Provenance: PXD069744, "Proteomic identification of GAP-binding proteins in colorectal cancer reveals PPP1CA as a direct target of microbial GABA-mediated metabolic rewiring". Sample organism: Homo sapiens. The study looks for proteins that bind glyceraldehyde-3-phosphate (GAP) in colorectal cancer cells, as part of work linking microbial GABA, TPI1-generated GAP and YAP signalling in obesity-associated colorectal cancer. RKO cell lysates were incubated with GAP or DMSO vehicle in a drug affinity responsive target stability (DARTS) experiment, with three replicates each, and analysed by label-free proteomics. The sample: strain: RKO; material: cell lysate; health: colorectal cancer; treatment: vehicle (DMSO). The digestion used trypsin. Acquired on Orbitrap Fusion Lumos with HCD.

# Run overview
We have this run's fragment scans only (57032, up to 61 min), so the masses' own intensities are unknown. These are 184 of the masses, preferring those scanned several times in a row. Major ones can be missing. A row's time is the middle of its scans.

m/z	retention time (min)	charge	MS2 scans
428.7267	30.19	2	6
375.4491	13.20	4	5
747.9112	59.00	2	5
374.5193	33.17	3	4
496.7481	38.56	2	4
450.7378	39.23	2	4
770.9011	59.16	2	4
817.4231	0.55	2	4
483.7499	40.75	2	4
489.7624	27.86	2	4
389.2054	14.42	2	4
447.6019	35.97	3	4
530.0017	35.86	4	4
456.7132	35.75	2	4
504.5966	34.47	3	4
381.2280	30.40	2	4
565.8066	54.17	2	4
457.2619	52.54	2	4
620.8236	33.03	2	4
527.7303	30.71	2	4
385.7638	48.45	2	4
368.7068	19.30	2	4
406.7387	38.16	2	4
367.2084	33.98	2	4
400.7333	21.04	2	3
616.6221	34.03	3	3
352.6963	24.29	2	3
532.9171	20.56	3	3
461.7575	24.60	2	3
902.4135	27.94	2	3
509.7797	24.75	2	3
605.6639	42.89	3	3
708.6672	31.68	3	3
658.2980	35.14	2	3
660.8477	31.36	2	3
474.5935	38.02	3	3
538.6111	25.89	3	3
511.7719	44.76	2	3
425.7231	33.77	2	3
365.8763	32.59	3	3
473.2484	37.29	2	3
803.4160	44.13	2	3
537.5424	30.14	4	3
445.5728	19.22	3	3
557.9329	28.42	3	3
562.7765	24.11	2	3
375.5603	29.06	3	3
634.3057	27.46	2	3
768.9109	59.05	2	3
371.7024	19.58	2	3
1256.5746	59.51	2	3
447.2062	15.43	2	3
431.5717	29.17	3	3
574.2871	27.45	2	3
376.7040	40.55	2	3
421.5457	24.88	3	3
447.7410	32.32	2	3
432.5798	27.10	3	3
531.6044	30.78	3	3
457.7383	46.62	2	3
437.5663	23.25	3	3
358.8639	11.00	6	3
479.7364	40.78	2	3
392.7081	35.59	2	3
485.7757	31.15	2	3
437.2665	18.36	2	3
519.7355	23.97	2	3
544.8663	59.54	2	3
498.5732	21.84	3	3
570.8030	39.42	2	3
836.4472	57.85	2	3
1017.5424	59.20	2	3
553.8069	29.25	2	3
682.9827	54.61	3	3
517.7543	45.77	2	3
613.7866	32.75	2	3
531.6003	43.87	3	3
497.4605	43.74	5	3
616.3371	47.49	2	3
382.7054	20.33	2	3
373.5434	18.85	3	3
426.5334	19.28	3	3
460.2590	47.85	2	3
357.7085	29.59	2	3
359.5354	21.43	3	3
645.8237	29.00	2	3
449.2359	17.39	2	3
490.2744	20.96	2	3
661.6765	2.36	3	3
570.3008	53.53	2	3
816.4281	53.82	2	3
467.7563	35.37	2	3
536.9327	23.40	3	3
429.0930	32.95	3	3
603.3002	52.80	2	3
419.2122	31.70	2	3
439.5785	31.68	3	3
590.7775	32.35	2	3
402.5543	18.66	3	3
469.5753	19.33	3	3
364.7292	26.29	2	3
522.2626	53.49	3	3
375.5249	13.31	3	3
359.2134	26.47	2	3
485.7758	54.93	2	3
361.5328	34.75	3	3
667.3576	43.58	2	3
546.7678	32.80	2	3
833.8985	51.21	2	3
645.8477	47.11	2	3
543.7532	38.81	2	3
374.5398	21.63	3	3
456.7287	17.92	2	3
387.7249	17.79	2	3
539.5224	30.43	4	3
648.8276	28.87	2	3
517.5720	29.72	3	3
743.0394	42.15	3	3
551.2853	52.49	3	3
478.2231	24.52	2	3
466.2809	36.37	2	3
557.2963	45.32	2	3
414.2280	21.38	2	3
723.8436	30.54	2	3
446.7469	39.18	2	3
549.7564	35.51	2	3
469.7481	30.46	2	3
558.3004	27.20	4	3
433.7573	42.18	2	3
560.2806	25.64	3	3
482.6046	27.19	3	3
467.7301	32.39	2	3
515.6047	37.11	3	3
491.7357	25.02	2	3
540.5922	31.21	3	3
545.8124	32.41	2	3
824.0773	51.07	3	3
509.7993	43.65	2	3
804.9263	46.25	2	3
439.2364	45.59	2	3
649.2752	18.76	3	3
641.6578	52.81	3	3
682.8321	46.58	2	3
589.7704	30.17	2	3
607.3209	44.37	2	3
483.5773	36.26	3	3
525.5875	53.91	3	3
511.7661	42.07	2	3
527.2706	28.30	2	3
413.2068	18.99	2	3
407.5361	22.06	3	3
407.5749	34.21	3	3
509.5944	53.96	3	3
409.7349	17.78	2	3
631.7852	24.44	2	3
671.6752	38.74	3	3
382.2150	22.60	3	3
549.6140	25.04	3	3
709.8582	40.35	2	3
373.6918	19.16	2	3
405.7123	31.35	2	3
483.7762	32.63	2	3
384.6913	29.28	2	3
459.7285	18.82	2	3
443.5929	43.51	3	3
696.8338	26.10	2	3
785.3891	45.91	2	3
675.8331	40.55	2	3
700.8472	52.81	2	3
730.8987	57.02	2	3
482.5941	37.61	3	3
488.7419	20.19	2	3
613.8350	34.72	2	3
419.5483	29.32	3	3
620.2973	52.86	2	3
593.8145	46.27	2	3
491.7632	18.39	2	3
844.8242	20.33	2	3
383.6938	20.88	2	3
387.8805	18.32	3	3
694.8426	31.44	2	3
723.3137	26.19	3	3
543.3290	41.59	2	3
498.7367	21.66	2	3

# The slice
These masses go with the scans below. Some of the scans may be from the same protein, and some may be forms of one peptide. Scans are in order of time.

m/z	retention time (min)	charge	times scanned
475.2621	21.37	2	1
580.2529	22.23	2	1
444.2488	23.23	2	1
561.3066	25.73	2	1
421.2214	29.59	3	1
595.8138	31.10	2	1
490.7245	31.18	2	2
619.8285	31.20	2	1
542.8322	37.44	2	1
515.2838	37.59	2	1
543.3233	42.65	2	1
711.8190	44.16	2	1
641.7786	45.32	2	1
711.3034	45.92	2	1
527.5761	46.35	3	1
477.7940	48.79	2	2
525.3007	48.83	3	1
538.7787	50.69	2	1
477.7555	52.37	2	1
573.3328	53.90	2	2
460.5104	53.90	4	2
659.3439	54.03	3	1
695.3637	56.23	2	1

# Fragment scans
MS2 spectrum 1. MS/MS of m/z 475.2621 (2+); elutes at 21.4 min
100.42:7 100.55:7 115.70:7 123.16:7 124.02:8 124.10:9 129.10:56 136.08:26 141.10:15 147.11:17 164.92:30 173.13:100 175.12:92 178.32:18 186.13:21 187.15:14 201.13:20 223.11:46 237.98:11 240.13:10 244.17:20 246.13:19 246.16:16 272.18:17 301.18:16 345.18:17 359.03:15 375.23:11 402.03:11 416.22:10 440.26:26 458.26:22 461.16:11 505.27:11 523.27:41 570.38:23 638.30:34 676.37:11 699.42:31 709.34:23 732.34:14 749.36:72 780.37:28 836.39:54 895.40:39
What each peak is: none made
Suggested sequence: none found

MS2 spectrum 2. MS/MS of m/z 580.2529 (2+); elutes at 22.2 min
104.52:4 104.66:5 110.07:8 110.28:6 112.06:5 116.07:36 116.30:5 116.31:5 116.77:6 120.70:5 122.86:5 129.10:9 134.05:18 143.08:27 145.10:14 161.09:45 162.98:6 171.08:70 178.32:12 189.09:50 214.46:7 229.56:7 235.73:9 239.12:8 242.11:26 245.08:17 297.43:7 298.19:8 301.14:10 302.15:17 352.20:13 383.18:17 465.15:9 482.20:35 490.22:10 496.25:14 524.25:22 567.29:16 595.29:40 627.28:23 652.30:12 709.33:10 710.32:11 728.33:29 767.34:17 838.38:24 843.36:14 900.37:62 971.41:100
What each peak is: {"y(1) +D": 134.05, "y(5)": 490.22, "y(6) +H": 627.28, "y(7) +T": 728.33, "y(8) +D": 843.36, "y(9) +G": 900.37, "y(10) +A": 971.41, "b(2) +ST": 189.09, "y(2)-H2O": 245.08, "y(7)-H2O": 710.32, "b(2)-H2O": 171.08, "b(3)-H2O": 242.11, "a(2)": 161.09, "int(TH)": 239.12, "int(THL)": 352.20, "H immonium": 110.07}
Suggested sequence: STAGDTHLGGED [99%]

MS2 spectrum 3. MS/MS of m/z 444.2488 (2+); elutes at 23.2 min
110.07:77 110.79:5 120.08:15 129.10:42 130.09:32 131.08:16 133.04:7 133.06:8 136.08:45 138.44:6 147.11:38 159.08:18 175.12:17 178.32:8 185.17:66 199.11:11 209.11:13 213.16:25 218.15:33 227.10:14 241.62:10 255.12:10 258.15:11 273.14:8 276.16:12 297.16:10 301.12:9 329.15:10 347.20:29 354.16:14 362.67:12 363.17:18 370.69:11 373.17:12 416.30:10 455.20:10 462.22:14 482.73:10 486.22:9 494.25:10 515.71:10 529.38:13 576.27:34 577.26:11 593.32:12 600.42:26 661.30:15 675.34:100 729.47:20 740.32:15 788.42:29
What each peak is: {"y(1) +K": 147.11, "y(2) +Q(deam)": 276.16, "y(3) +A": 347.20, "y(4) +D": 462.22, "y(5) +N": 576.27, "y(6) +V": 675.34, "y(7) +L": 788.42, "b(2) +VL": 213.16, "y(1)-H2O": 129.10, "y(1)-NH3": 130.09, "y(2)-H2O": 258.15, "a(2)": 185.17, "int(VND)": 329.15}
Suggested sequence: VLVNDAQ(deam)K [99%]

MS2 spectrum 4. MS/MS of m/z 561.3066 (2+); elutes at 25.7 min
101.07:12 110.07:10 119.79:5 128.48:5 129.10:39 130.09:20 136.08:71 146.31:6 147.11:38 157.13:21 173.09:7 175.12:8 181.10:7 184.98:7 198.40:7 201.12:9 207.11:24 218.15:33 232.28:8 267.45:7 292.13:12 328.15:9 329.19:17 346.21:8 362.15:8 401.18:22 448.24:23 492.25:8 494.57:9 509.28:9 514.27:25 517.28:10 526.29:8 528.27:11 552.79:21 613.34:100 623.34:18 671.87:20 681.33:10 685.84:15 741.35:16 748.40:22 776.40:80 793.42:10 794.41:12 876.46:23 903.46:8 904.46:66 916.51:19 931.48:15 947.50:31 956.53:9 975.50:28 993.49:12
What each peak is: {"y(1) +K": 147.11, "y(2) +A": 218.15, "y(3) +Q": 346.21, "y(4) +Y": 509.28, "b(3) +RED": 401.18, "b(4) +L": 514.27, "b(5) +V": 613.34, "b(6) +Y": 776.40, "b(7) +Q": 904.46, "b(8) +A": 975.50, "y(1)-H2O": 129.10, "y(1)-NH3": 130.09, "y(2)-NH3": 201.12, "y(3)-NH3": 329.19, "y(4)-NH3": 492.25, "y(8)-H2O": 947.50, "a(6)": 748.40, "a(7)": 876.46, "parent-NH3++": 552.79, "int(YQ)": 292.13, "Q immonium": 101.07, "Y immonium": 136.08}
Suggested sequence: REDLVYQAK [99%]

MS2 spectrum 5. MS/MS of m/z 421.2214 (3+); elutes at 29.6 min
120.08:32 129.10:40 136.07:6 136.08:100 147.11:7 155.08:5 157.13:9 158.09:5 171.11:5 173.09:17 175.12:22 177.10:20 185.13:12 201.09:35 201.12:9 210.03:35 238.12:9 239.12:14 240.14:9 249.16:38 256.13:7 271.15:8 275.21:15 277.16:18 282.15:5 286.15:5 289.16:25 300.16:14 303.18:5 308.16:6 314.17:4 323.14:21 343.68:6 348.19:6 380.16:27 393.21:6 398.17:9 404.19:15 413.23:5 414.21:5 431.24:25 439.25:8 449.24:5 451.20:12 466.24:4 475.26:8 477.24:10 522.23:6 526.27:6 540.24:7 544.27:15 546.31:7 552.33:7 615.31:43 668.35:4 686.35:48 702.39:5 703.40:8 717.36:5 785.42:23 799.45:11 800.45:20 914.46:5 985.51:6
What each peak is: {"y(1) +K": 147.11, "y(2) +K": 275.21, "y(5) +GD(-h2o)D": 544.27, "y(6) +A": 615.31, "y(6)++": 308.16, "y(7) +A": 686.35, "y(7)++": 343.68, "y(8) +V": 785.42, "y(8)++": 393.21, "y(9) +E": 914.46, "y(10) +A": 985.51, "b(2) +YL": 277.16, "b(3) +A": 348.19, "b(4) +E": 477.24, "y(1)-H2O": 129.10, "y(5)-H2O": 526.27, "y(7)-H2O": 668.35, "a(2)": 249.16, "a(4)": 449.24, "int(AEV)": 300.16, "int(LAE)": 314.17, "int(GD(-h2o)DK)": 398.17, "Y immonium": 136.08}
Suggested sequence: YLAEVAAGD(-h2o)DKK [45%]; or YLAEVAAGDD(-h2o)KK [45%]

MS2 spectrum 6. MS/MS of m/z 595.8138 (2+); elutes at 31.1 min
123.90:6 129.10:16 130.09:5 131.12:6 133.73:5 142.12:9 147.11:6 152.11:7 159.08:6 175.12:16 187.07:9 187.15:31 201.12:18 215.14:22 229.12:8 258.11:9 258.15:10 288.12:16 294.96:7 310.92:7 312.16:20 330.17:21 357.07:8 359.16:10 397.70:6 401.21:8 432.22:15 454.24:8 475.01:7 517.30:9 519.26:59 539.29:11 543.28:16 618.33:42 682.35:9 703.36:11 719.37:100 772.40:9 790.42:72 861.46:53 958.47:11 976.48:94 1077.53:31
What each peak is: {"y(1) +R": 175.12, "y(4) +GAE": 432.22, "y(5) +S": 519.26, "y(6) +V": 618.33, "y(7) +T": 719.37, "y(8) +A": 790.42, "y(9) +A": 861.46, "y(10) +D": 976.48, "y(11) +T": 1077.53, "b(2) +LT": 215.14, "b(3) +D": 330.17, "b(4) +A": 401.21, "y(8)-H2O": 772.40, "y(10)-H2O": 958.47, "b(3)-H2O": 312.16, "b(5)-H2O": 454.24, "a(2)": 187.15, "int(DA-CO)": 159.08, "int(DA)": 187.07, "int(TV)": 201.12, "int(DAA)": 258.11, "int(TDA)": 288.12, "int(TDAA)": 359.16}
Suggested sequence: LTDAATVSGAER [90%]

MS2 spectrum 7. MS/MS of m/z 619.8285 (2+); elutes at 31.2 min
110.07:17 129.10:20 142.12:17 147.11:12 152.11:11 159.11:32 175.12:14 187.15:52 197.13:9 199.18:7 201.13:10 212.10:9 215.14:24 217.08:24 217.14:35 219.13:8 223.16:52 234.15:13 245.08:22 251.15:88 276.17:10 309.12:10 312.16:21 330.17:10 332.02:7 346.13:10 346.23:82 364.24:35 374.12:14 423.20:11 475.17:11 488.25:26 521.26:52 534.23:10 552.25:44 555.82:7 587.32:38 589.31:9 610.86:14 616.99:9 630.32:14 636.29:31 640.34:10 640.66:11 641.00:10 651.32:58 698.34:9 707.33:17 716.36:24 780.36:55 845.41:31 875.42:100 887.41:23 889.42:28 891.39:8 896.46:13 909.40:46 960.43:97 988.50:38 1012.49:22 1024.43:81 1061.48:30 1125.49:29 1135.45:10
What each peak is: {"y(1) +K": 147.11, "y(2) +S": 234.15, "y(5) +TGE": 521.26, "y(6) +N(deam)": 636.29, "y(7) +A": 707.33, "y(9) +PA": 875.42, "y(10) +I": 988.50, "b(2) +HL": 251.15, "b(3) +I": 364.24, "y(1)-H2O": 129.10, "b(3)-H2O": 346.23, "a(2)": 223.16, "H immonium": 110.07}
Suggested sequence: HLIPAAN(deam)TGESK [99%]

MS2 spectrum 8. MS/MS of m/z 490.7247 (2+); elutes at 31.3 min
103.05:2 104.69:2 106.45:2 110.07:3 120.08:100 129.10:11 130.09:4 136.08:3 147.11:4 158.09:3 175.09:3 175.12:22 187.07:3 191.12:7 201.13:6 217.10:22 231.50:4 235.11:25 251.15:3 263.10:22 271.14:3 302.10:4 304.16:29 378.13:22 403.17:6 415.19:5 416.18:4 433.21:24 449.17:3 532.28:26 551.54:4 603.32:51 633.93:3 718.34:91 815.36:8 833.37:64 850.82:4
What each peak is: {"y(1) +R": 175.12, "y(2) +E": 304.16, "y(3) +E": 433.21, "y(4) +V": 532.28, "y(5) +A": 603.32, "y(6) +D": 718.34, "y(7) +D": 833.37, "b(2) +FD": 263.10, "b(3) +D": 378.13, "b(4) +A": 449.17, "y(1)-NH3": 158.09, "y(3)-H2O": 415.19, "y(3)-NH3": 416.18, "y(7)-H2O": 815.36, "a(2)": 235.11, "int(DA)": 187.07, "F immonium": 120.08}
Suggested sequence: FDDAVEER [99%]

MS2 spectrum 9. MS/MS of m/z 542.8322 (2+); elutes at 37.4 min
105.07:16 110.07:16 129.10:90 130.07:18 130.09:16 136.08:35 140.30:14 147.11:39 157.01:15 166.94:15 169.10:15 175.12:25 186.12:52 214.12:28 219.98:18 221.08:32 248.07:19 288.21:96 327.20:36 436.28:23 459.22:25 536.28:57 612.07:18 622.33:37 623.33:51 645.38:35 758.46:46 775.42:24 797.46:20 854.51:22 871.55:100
What each peak is: {"y(1) +R": 175.12, "y(2) +I": 288.21, "y(5) +NKD": 645.38, "y(6) +I": 758.46, "y(7) +L": 871.55, "y(7)++": 436.28, "b(2) +NV": 214.12, "b(3) +L": 327.20, "b(7)": 797.46, "a(2)": 186.12}
Suggested sequence: NVLINKDIR [99%]

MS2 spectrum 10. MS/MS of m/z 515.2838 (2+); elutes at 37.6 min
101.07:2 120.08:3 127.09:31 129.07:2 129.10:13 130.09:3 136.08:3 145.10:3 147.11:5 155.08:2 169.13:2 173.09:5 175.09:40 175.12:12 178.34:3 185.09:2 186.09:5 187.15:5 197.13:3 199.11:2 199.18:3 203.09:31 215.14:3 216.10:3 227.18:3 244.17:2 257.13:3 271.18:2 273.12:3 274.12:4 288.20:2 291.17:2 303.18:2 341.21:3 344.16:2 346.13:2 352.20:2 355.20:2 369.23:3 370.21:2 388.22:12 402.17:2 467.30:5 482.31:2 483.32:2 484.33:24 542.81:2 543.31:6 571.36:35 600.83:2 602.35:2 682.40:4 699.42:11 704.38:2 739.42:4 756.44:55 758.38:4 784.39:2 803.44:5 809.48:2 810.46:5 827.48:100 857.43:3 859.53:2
What each peak is: {"y(1) +R": 175.12, "y(2) +L": 288.20, "y(4) +PV": 484.33, "y(5) +S": 571.36, "y(6) +Q": 699.42, "y(7) +G": 756.44, "y(8) +A": 827.48, "b(2) +AM": 203.09, "b(3) +A": 274.12, "y(2)-NH3": 271.18, "y(4)-NH3": 467.30, "y(6)-NH3": 682.40, "y(6)-H2O++": 341.21, "y(7)-NH3": 739.42, "y(7)-NH3++": 370.21, "y(8)-H2O": 809.48, "y(8)-NH3": 810.46, "a(2)": 175.09, "int(AG)": 129.07, "int(PV-CO)": 169.13, "int(SP)": 185.09, "int(GQ)": 186.09, "int(PV)": 197.13, "int(QS)": 216.10, "int(AGQ)": 257.13, "int(GQS)": 273.12, "int(AGQS)": 344.16, "Q immonium": 101.07}
Suggested sequence: AMAGQSPVLR [99%]

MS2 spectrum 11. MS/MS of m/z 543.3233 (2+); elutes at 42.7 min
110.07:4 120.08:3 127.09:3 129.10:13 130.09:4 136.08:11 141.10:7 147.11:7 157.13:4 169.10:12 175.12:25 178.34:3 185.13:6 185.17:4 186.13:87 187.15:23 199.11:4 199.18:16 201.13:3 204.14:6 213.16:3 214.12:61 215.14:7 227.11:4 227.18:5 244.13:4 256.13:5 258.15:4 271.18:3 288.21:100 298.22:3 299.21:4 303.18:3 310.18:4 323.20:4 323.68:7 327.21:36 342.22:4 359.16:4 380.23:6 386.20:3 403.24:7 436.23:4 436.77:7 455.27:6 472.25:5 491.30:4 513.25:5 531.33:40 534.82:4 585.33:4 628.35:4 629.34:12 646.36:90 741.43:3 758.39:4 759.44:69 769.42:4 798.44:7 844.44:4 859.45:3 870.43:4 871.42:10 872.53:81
Relative to scan 9, the neutral mass is about 0.98 Da heavier. The peaks in common include scan 9's b(2), b(3), y(1) and y(2). Shifted by that mass, divided by the ion's charge: scan 9's b(7) to 798.44, y(5) to 646.36, y(6) to 759.44, y(7) to 872.53, y(7)++ to 436.77.
What each peak is: {"y(1) +R": 175.12, "y(2) +I": 288.21, "y(3) +D": 403.24, "y(4) +K": 531.33, "y(5) +N(deam)": 646.36, "y(5)++": 323.68, "y(6) +I": 759.44, "y(6)++": 380.23, "y(7) +L": 872.53, "y(7)++": 436.77, "b(2) +NV": 214.12, "b(3) +L": 327.21, "b(6)++ +IN(deam)K": 342.22, "b(7) +D": 798.44, "y(2)-NH3": 271.18, "y(5)-H2O": 628.35, "y(6)-H2O": 741.43, "b(3)-NH3": 310.18, "a(2)": 186.13, "a(3)": 299.21, "parent-NH3++": 534.82, "int(VL-CO)": 185.17, "int(LI-CO)": 199.18, "int(VL)": 213.16, "int(LI)": 227.18, "int(N(deam)K)": 244.13, "int(N(deam)KD)": 359.16, "int(IN(deam)KD)": 472.25}
Suggested sequence: NVLIN(deam)KDIR [99%]

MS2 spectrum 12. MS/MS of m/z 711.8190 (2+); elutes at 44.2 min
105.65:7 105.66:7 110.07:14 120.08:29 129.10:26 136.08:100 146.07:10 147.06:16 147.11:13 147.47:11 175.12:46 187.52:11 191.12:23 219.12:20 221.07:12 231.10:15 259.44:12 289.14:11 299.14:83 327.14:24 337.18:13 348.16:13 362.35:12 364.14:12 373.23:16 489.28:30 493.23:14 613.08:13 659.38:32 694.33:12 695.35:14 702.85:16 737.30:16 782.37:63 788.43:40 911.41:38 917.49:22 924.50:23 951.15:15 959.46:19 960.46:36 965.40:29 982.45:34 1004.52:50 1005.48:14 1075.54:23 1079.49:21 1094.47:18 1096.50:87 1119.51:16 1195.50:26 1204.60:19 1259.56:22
What each peak is: {"y(1) +R": 175.12, "y(5)": 695.35, "y(6) +S": 782.37, "y(7) +E": 911.41, "y(8) +A": 982.45, "y(9) +N": 1096.50, "y(10) +Y": 1259.56, "b(2) +YY": 327.14, "y(9)-NH3": 1079.49, "a(2)": 299.14, "Y immonium": 136.08}
Suggested sequence: YYNAESYEVER [99%]

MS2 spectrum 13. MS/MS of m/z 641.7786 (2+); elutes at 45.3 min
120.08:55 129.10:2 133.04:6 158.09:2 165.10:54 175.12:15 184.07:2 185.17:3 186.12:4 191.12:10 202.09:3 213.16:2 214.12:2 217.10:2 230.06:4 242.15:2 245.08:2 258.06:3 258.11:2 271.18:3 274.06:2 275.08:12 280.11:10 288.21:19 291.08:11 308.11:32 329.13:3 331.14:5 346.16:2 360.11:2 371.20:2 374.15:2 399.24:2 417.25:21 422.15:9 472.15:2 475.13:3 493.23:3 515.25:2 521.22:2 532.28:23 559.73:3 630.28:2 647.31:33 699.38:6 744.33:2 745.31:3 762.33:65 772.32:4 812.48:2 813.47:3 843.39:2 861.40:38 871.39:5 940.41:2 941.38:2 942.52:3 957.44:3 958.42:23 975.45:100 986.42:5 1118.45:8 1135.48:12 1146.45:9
What each peak is: {"y(1) +R": 175.12, "y(2) +L": 288.21, "y(3) +E": 417.25, "y(4) +D": 532.28, "y(5) +D": 647.31, "y(6) +D": 762.33, "y(7) +V": 861.40, "y(8) +N": 975.45, "y(9) +C(cam)": 1135.48, "b(2) +FC(cam)": 308.11, "b(3) +N": 422.15, "b(4) +V": 521.22, "y(1)-NH3": 158.09, "y(2)-NH3": 271.18, "y(3)-H2O": 399.24, "y(4)-NH3": 515.25, "y(5)-NH3": 630.28, "y(6)-H2O": 744.33, "y(6)-NH3": 745.31, "y(7)-H2O": 843.39, "y(8)-H2O": 957.44, "y(8)-NH3": 958.42, "y(9)-NH3": 1118.45, "y(9)-NH3++": 559.73, "a(2)": 280.11, "a(4)": 493.23, "int(NV-CO)": 186.12, "int(NV)": 214.12, "int(DE)": 245.08, "int(C(cam)N)": 275.08, "int(DDE)": 360.11, "int(C(cam)NV)": 374.15, "int(DDDE)": 475.13, "F immonium": 120.08, "C(cam) immonium": 133.04}
Suggested sequence: FC(cam)NVDDDELR [99%]

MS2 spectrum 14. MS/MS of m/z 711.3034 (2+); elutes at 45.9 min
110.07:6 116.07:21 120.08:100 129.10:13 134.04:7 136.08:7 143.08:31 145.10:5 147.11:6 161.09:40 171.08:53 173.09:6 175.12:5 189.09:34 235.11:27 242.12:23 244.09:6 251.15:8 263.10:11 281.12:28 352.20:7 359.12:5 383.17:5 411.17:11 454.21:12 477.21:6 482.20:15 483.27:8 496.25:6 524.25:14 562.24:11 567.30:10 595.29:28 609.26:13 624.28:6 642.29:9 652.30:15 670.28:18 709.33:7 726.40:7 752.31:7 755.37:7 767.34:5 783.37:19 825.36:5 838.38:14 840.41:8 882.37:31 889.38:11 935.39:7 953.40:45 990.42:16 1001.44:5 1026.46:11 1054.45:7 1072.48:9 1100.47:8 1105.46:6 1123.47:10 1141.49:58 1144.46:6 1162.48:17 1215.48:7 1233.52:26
Against scan 2, the neutral mass is about 262.10 Da heavier. The peaks in common include that scan's b(2) and y(1). Shifted by that mass: that scan's y(5) to 752.31 (y(7) here), y(6) to 889.38 (y(8) here), y(7) to 990.42 (y(9) here), y(8) to 1105.46 (y(10) here), y(9) to 1162.48 (y(11) here).
What each peak is: {"y(1) +D": 134.04, "y(2) +F": 281.12, "y(7)": 752.31, "y(8) +H": 889.38, "y(9) +T": 990.42, "y(10) +D": 1105.46, "y(11) +G": 1162.48, "y(12) +A": 1233.52, "b(2) +ST": 189.09, "b(7)": 670.28, "b(8) +L": 783.37, "b(11) +GGE": 1026.46, "b(12) +D": 1141.49, "y(2)-H2O": 263.10, "y(11)-H2O": 1144.46, "b(2)-H2O": 171.08, "b(3)-H2O": 242.12, "b(12)-H2O": 1123.47, "b(12)-H2O++": 562.24, "a(2)": 161.09, "a(7)": 642.29, "a(8)": 755.37, "int(TA-CO)": 145.10, "int(TA)": 173.09, "int(AGD)": 244.09, "int(HL)": 251.15, "int(THL)": 352.20, "int(GGED)": 359.12, "int(GDTH)": 411.17, "H immonium": 110.07, "F immonium": 120.08}
Suggested sequence: STAGDTHLGGEDFD [99%]

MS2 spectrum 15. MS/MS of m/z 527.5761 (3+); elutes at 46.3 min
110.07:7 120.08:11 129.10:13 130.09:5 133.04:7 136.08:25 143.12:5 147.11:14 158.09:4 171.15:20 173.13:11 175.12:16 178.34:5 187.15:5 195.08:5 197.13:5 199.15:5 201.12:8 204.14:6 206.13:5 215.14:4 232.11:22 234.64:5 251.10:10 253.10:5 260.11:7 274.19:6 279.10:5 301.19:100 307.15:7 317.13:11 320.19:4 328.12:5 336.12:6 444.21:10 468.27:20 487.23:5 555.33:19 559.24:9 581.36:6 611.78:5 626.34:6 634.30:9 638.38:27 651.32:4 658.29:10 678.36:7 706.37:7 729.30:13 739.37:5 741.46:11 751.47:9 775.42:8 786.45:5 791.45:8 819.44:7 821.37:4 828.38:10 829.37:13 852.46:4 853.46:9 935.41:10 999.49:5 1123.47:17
What each peak is: {"y(1) +K": 147.11, "y(2) +C(cam)": 307.15, "y(3) +H": 444.21, "y(4) +D": 559.24, "y(5) +V": 658.29, "y(6) +Y": 821.37, "y(7) +N": 935.41, "y(9) +GM": 1123.47, "y(10)++ +V": 611.78, "b(2) +VV": 199.15, "y(1)-H2O": 129.10, "y(1)-NH3": 130.09, "a(2)": 171.15, "int(C(cam)VG)": 317.13, "H immonium": 110.07, "C(cam) immonium": 133.04, "Y immonium": 136.08}
Suggested sequence: VVC(cam)VGMNYVDHC(cam)K [99%]
Likely also present: NQDHYAVLGLGHVR/3 at m/z 526.95, with y(1) 175.12, y(2) 274.19, y(4) 468.27, y(5) 581.36, y(6) 638.38, b(6) 729.30, y(7) 751.47

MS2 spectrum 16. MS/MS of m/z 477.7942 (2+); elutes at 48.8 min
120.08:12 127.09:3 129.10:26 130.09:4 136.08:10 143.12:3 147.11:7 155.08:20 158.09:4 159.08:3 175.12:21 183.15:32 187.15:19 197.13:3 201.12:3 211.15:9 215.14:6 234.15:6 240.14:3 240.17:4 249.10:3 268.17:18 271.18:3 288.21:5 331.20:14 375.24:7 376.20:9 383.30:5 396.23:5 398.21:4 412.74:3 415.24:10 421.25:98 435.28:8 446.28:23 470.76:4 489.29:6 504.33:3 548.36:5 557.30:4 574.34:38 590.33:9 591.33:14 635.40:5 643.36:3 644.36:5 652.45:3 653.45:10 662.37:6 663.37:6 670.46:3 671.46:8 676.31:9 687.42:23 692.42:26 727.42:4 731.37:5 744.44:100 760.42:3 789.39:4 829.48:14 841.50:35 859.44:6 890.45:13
What each peak is: {"y(1) +R": 175.12, "y(3) +TV": 375.24, "y(4) +A": 446.28, "y(5) +Q": 574.34, "y(6) +L": 687.42, "y(7) +G": 744.44, "y(8) +P": 841.50, "y(8)++": 421.25, "b(2) +LP": 211.15, "b(3) +G": 268.17, "y(1)-NH3": 158.09, "y(7)-NH3": 727.42, "y(8)-NH3++": 412.74, "a(2)": 183.15, "a(3)": 240.17, "int(PG-CO)": 127.09, "int(PG)": 155.08, "int(TV)": 201.12, "int(PGLQ)": 396.23}
Suggested sequence: LPGLQATVR [99%]
Likely also present: LKGEM(ox)M(ox)DLQHGSLFLR/4 at m/z 477.50, with y(2) 288.21, y(3) 435.28, y(4) 548.36, y(6) 692.42, y(7) 829.48

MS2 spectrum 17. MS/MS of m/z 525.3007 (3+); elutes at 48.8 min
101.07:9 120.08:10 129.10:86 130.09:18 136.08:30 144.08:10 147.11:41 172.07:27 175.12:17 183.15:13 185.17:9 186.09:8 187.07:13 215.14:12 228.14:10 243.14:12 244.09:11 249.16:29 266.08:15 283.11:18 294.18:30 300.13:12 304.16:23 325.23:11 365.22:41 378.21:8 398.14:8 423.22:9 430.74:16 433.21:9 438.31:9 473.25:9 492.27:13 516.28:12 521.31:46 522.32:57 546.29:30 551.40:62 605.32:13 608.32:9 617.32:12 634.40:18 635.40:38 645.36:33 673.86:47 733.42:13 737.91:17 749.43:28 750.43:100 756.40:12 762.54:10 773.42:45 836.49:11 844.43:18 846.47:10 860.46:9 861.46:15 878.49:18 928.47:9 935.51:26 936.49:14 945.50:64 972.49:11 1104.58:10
What each peak is: none made
Suggested sequence: no reliable match

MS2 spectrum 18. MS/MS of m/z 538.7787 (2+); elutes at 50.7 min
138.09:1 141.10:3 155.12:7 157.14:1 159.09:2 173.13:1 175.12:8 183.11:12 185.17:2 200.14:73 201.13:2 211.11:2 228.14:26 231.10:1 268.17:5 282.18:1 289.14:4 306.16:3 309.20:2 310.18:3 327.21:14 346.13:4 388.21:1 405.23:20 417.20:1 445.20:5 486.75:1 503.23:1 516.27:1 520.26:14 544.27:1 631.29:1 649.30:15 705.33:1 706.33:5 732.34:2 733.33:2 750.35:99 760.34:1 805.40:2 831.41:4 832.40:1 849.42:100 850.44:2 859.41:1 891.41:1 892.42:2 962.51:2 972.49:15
What each peak is: {"y(1) +R": 175.12, "y(2) +M": 306.16, "y(3) +V": 405.23, "y(4) +D": 520.26, "y(5) +E": 649.30, "y(6) +T": 750.35, "y(7) +V": 849.42, "y(8) +L": 962.51, "b(2) +NL": 228.14, "b(3) +V": 327.21, "y(2)-NH3": 289.14, "y(3)-NH3": 388.21, "y(4)-NH3": 503.23, "y(5)-H2O": 631.29, "y(6)-H2O": 732.34, "y(6)-NH3": 733.33, "y(7)-H2O": 831.41, "y(7)-NH3": 832.40, "b(2)-NH3": 211.11, "b(3)-H2O": 309.20, "b(3)-NH3": 310.18, "a(2)": 200.14, "int(VT-CO)": 173.13, "int(VT-H2O)": 183.11, "int(VT)": 201.13, "int(TE)": 231.10, "int(TED)": 346.13, "int(VTED)": 445.20}
Suggested sequence: NLVTEDVMR [99%]

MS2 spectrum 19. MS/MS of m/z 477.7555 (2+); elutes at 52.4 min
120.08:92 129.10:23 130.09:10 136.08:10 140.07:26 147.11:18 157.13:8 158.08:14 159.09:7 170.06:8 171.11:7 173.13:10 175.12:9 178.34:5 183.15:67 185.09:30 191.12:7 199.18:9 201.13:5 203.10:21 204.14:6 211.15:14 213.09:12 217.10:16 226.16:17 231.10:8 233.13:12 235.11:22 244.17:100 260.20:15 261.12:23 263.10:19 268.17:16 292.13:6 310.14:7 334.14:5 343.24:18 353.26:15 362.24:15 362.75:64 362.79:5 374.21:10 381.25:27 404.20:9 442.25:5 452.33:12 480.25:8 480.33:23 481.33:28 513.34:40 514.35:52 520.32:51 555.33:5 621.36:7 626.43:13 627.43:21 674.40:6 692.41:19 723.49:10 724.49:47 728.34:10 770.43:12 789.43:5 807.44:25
What each peak is: {"y(1) +K": 147.11, "y(2) +I": 260.20, "y(4) +PY": 520.32, "y(5) +T": 621.36, "y(6) +A": 692.41, "y(7) +D": 807.44, "b(2) +FD": 263.10, "b(3) +A": 334.14, "y(1)-H2O": 129.10, "y(1)-NH3": 130.09, "y(6)-H2O": 674.40, "y(7)-H2O": 789.43, "a(2)": 235.11, "int(PYI)": 374.21, "F immonium": 120.08, "Y immonium": 136.08}
Suggested sequence: FDATPYIK [99%]

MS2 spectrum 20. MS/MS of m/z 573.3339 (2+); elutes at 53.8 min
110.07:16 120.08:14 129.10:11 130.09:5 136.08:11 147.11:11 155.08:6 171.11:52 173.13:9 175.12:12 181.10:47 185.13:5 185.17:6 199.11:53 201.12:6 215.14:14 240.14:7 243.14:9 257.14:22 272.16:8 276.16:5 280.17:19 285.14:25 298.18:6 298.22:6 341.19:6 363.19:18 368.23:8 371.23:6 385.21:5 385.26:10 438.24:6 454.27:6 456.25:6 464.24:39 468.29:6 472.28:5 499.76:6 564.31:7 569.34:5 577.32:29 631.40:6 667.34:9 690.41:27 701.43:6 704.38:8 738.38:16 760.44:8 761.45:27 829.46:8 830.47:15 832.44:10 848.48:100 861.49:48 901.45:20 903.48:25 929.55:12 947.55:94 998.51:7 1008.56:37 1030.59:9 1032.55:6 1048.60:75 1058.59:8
What each peak is: {"y(1) +K": 147.11, "y(2) +E": 276.16, "y(3) +S": 363.19, "y(4) +T": 464.24, "y(5) +L": 577.32, "y(6) +L": 690.41, "y(7) +A": 761.45, "y(8) +S": 848.48, "y(9) +V": 947.55, "y(10) +T": 1048.60, "b(2) +PT": 199.11, "b(3) +V": 298.18, "b(4) +S": 385.21, "b(5) +A": 456.25, "b(6) +L": 569.34, "y(1)-H2O": 129.10, "y(1)-NH3": 130.09, "y(8)-H2O": 830.47, "y(10)-H2O": 1030.59, "b(2)-H2O": 181.10, "b(3)-H2O": 280.17, "b(5)-H2O": 438.24, "a(2)": 171.11, "int(TV-CO)": 173.13, "int(AL)": 185.13, "int(TV)": 201.12, "int(LT)": 215.14, "int(SAL)": 272.16, "int(ALL)": 298.22, "int(VSAL)": 371.23}
Suggested sequence: PTVSALLTSEK [90%]

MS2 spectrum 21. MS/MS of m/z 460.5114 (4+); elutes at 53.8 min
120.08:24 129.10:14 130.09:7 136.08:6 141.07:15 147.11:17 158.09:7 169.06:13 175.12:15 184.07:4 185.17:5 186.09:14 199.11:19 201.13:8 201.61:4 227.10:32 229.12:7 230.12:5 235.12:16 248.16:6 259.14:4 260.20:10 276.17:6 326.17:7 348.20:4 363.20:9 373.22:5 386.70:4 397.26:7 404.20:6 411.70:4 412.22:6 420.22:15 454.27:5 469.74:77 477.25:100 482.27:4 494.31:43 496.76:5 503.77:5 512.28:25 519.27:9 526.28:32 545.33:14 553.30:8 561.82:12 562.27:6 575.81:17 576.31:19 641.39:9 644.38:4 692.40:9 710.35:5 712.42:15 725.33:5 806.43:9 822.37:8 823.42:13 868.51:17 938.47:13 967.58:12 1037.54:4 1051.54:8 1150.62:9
What each peak is: {"y(1) +R": 175.12, "y(2) +T": 276.17, "y(3) +S": 363.20, "y(4) +G": 420.22, "y(5) +G": 477.25, "y(6) +V": 576.31, "b(2) +LD": 229.12, "b(7)++": 412.22, "b(8) +D": 938.47, "b(8)++": 469.74, "b(9) +I": 1051.54, "b(9)++": 526.28, "b(10) +V": 1150.62, "b(10)++": 575.81, "y(1)-NH3": 158.09, "y(2)-NH3": 259.14, "y(4)-H2O++": 201.61, "y(5)-H2O++": 230.12, "a(2)": 201.13}
Suggested sequence: LDKSQ(deam)IHDIVLVGGSTR [90%]

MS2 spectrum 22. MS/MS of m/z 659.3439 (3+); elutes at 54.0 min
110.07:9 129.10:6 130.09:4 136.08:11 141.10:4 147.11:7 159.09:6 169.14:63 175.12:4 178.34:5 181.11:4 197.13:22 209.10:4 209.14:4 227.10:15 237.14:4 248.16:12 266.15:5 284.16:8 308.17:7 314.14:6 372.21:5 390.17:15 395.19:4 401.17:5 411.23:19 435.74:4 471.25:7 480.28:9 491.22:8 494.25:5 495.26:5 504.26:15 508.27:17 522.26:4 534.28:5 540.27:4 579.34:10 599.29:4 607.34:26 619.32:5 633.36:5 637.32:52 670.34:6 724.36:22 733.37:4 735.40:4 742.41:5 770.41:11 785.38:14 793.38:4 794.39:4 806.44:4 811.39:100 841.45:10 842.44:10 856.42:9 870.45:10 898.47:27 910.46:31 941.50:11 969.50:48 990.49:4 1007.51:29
What each peak is: {"y(1) +K": 147.11, "y(2) +T": 248.16, "y(3) +Y": 411.23, "y(4) +E": 540.27, "y(5) +P": 637.32, "y(6) +S": 724.36, "y(7) +S": 811.39, "y(8) +V": 910.46, "y(9) +P": 1007.51, "y(9)++": 504.26, "b(4)": 508.27, "b(5) +V": 607.34, "b(6) +Y": 770.41, "b(7) +A": 841.45, "b(8) +G": 898.47, "b(9) +A": 969.50, "y(1)-H2O": 129.10, "y(1)-NH3": 130.09, "y(4)-H2O": 522.26, "y(5)-H2O": 619.32, "y(7)-H2O": 793.38, "y(9)-NH3": 990.49, "y(9)-H2O++": 495.26, "a(4)": 480.28, "a(5)": 579.34, "a(6)": 742.41, "a(9)": 941.50, "int(PV-CO)": 169.14, "int(AH-CO)": 181.11, "int(PV)": 197.13, "int(AH)": 209.10, "int(HV-CO)": 209.14, "int(PE)": 227.10, "int(HV)": 237.14, "int(PVS-H2O)": 266.15, "int(PVS)": 284.16, "int(AHV)": 308.17, "int(SPE)": 314.14, "int(PEY)": 390.17, "int(WAH)": 395.19, "int(SSPE)": 401.17, "int(PEYT)": 491.22, "H immonium": 110.07, "Y immonium": 136.08, "W immonium": 159.09, "b(7) isotope": 842.44}
Suggested sequence: LWAHVYAGAPVSSPEYTK [99%]

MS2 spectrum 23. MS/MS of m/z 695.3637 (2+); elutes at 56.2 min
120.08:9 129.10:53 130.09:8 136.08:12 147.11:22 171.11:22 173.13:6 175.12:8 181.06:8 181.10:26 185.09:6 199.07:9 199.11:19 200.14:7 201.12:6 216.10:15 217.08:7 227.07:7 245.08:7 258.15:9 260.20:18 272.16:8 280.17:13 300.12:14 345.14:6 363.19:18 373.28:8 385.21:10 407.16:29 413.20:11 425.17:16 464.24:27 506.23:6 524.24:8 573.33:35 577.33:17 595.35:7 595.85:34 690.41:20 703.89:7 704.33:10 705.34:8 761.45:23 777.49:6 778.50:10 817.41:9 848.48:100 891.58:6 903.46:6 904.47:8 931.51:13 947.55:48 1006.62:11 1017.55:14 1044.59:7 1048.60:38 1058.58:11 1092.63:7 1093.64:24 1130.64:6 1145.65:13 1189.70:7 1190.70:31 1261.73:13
Compared with scan 20, this peptide measures about 244.06 Da heavier. Shared peaks include scan 20's y(3), y(4), y(5), y(6), y(7), y(8), y(9) and y(10).
What each peak is: {"y(1) +K": 147.11, "y(3) +SE": 363.19, "y(4) +T": 464.24, "y(5) +L": 577.33, "y(6) +L": 690.41, "y(7) +A": 761.45, "y(8) +S": 848.48, "y(9) +V": 947.55, "y(10) +T": 1048.60, "y(11) +P": 1145.65, "y(11)++": 573.33, "b(2) +ED": 245.08, "y(1)-H2O": 129.10, "y(1)-NH3": 130.09, "y(2)-H2O": 258.15, "b(2)-H2O": 227.07, "b(4)-H2O": 425.17, "b(5)-H2O": 524.24, "a(2)": 217.08, "int(PT-CO)": 171.11, "int(TV-CO)": 173.13, "int(PT-H2O)": 181.10, "int(PT)": 199.11, "int(TV)": 201.12, "int(SAL)": 272.16, "int(DPTV)": 413.20}
Suggested sequence: EDPTVSALLTSEK [99%]
Likely also present: KAPSDLYQIILK/2 at m/z 694.92, with b(2) 200.14, y(2) 260.20, y(3) 373.28, y(6) 777.49, b(8) 903.46, y(10) 1189.70

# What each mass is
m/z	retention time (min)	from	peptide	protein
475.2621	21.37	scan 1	no label	-
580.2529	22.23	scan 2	STAGDTHLGGED	HSPA8 (or a close relative)
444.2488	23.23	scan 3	VLVNDAQ(deam)K	TRIM28
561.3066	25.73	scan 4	REDLVYQAK	YWHAE
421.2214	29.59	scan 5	YLAEVAAGD(-h2o)DKK (site uncertain)	YWHAZ
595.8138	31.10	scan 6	LTDAATVSGAER	LYPLA2
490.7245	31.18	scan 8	FDDAVEER	RBBP4
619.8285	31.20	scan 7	HLIPAAN(deam)TGESK	YWHAE
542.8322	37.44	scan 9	NVLINKDIR	CALR
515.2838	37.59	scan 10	AMAGQSPVLR	PTBP1
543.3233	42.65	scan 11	NVLIN(deam)KDIR	CALR
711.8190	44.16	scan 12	YYNAESYEVER	ABCB6
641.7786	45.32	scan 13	FC(cam)NVDDDELR	CAND1
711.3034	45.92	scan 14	STAGDTHLGGEDFD	HSPA8 (or a close relative)
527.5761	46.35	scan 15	VVC(cam)VGMNYVDHC(cam)K	FAHD2A (or a close relative)
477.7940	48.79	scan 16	LPGLQATVR	NUP205
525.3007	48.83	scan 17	no label	-
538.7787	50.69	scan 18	NLVTEDVMR	GPI
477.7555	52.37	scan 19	FDATPYIK	CAND1
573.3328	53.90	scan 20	PTVSALLTSEK	GSTO1
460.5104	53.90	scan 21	LDKSQ(deam)IHDIVLVGGSTR	HSPA8
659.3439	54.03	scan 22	LWAHVYAGAPVSSPEYTK	UBE2K
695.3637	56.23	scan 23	EDPTVSALLTSEK	GSTO1

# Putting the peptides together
- Scans 2, 14 and 21: 3 peptides of Heat shock cognate 71 kDa protein (HSPA8, P11142). These scans cover residues 221-234 and 326-342 of its 646 residues. 2 of the peptides could also come from a close relative.
- Scans 4 and 7: 2 peptides of 14-3-3 protein epsilon (YWHAE, P62258). These scans cover residues 4-12 and 107-118 of its 255 residues.
- Scans 13 and 19: 2 peptides of Cullin-associated NEDD8-dissociated protein 1 (CAND1, Q86VP6). These scans cover residues 263-272 and 559-566 of its 1230 residues.
- Scans 20 and 23: 2 peptides of Glutathione S-transferase omega-1 (GSTO1, P78417). These scans cover residues 208-220 of its 241 residues.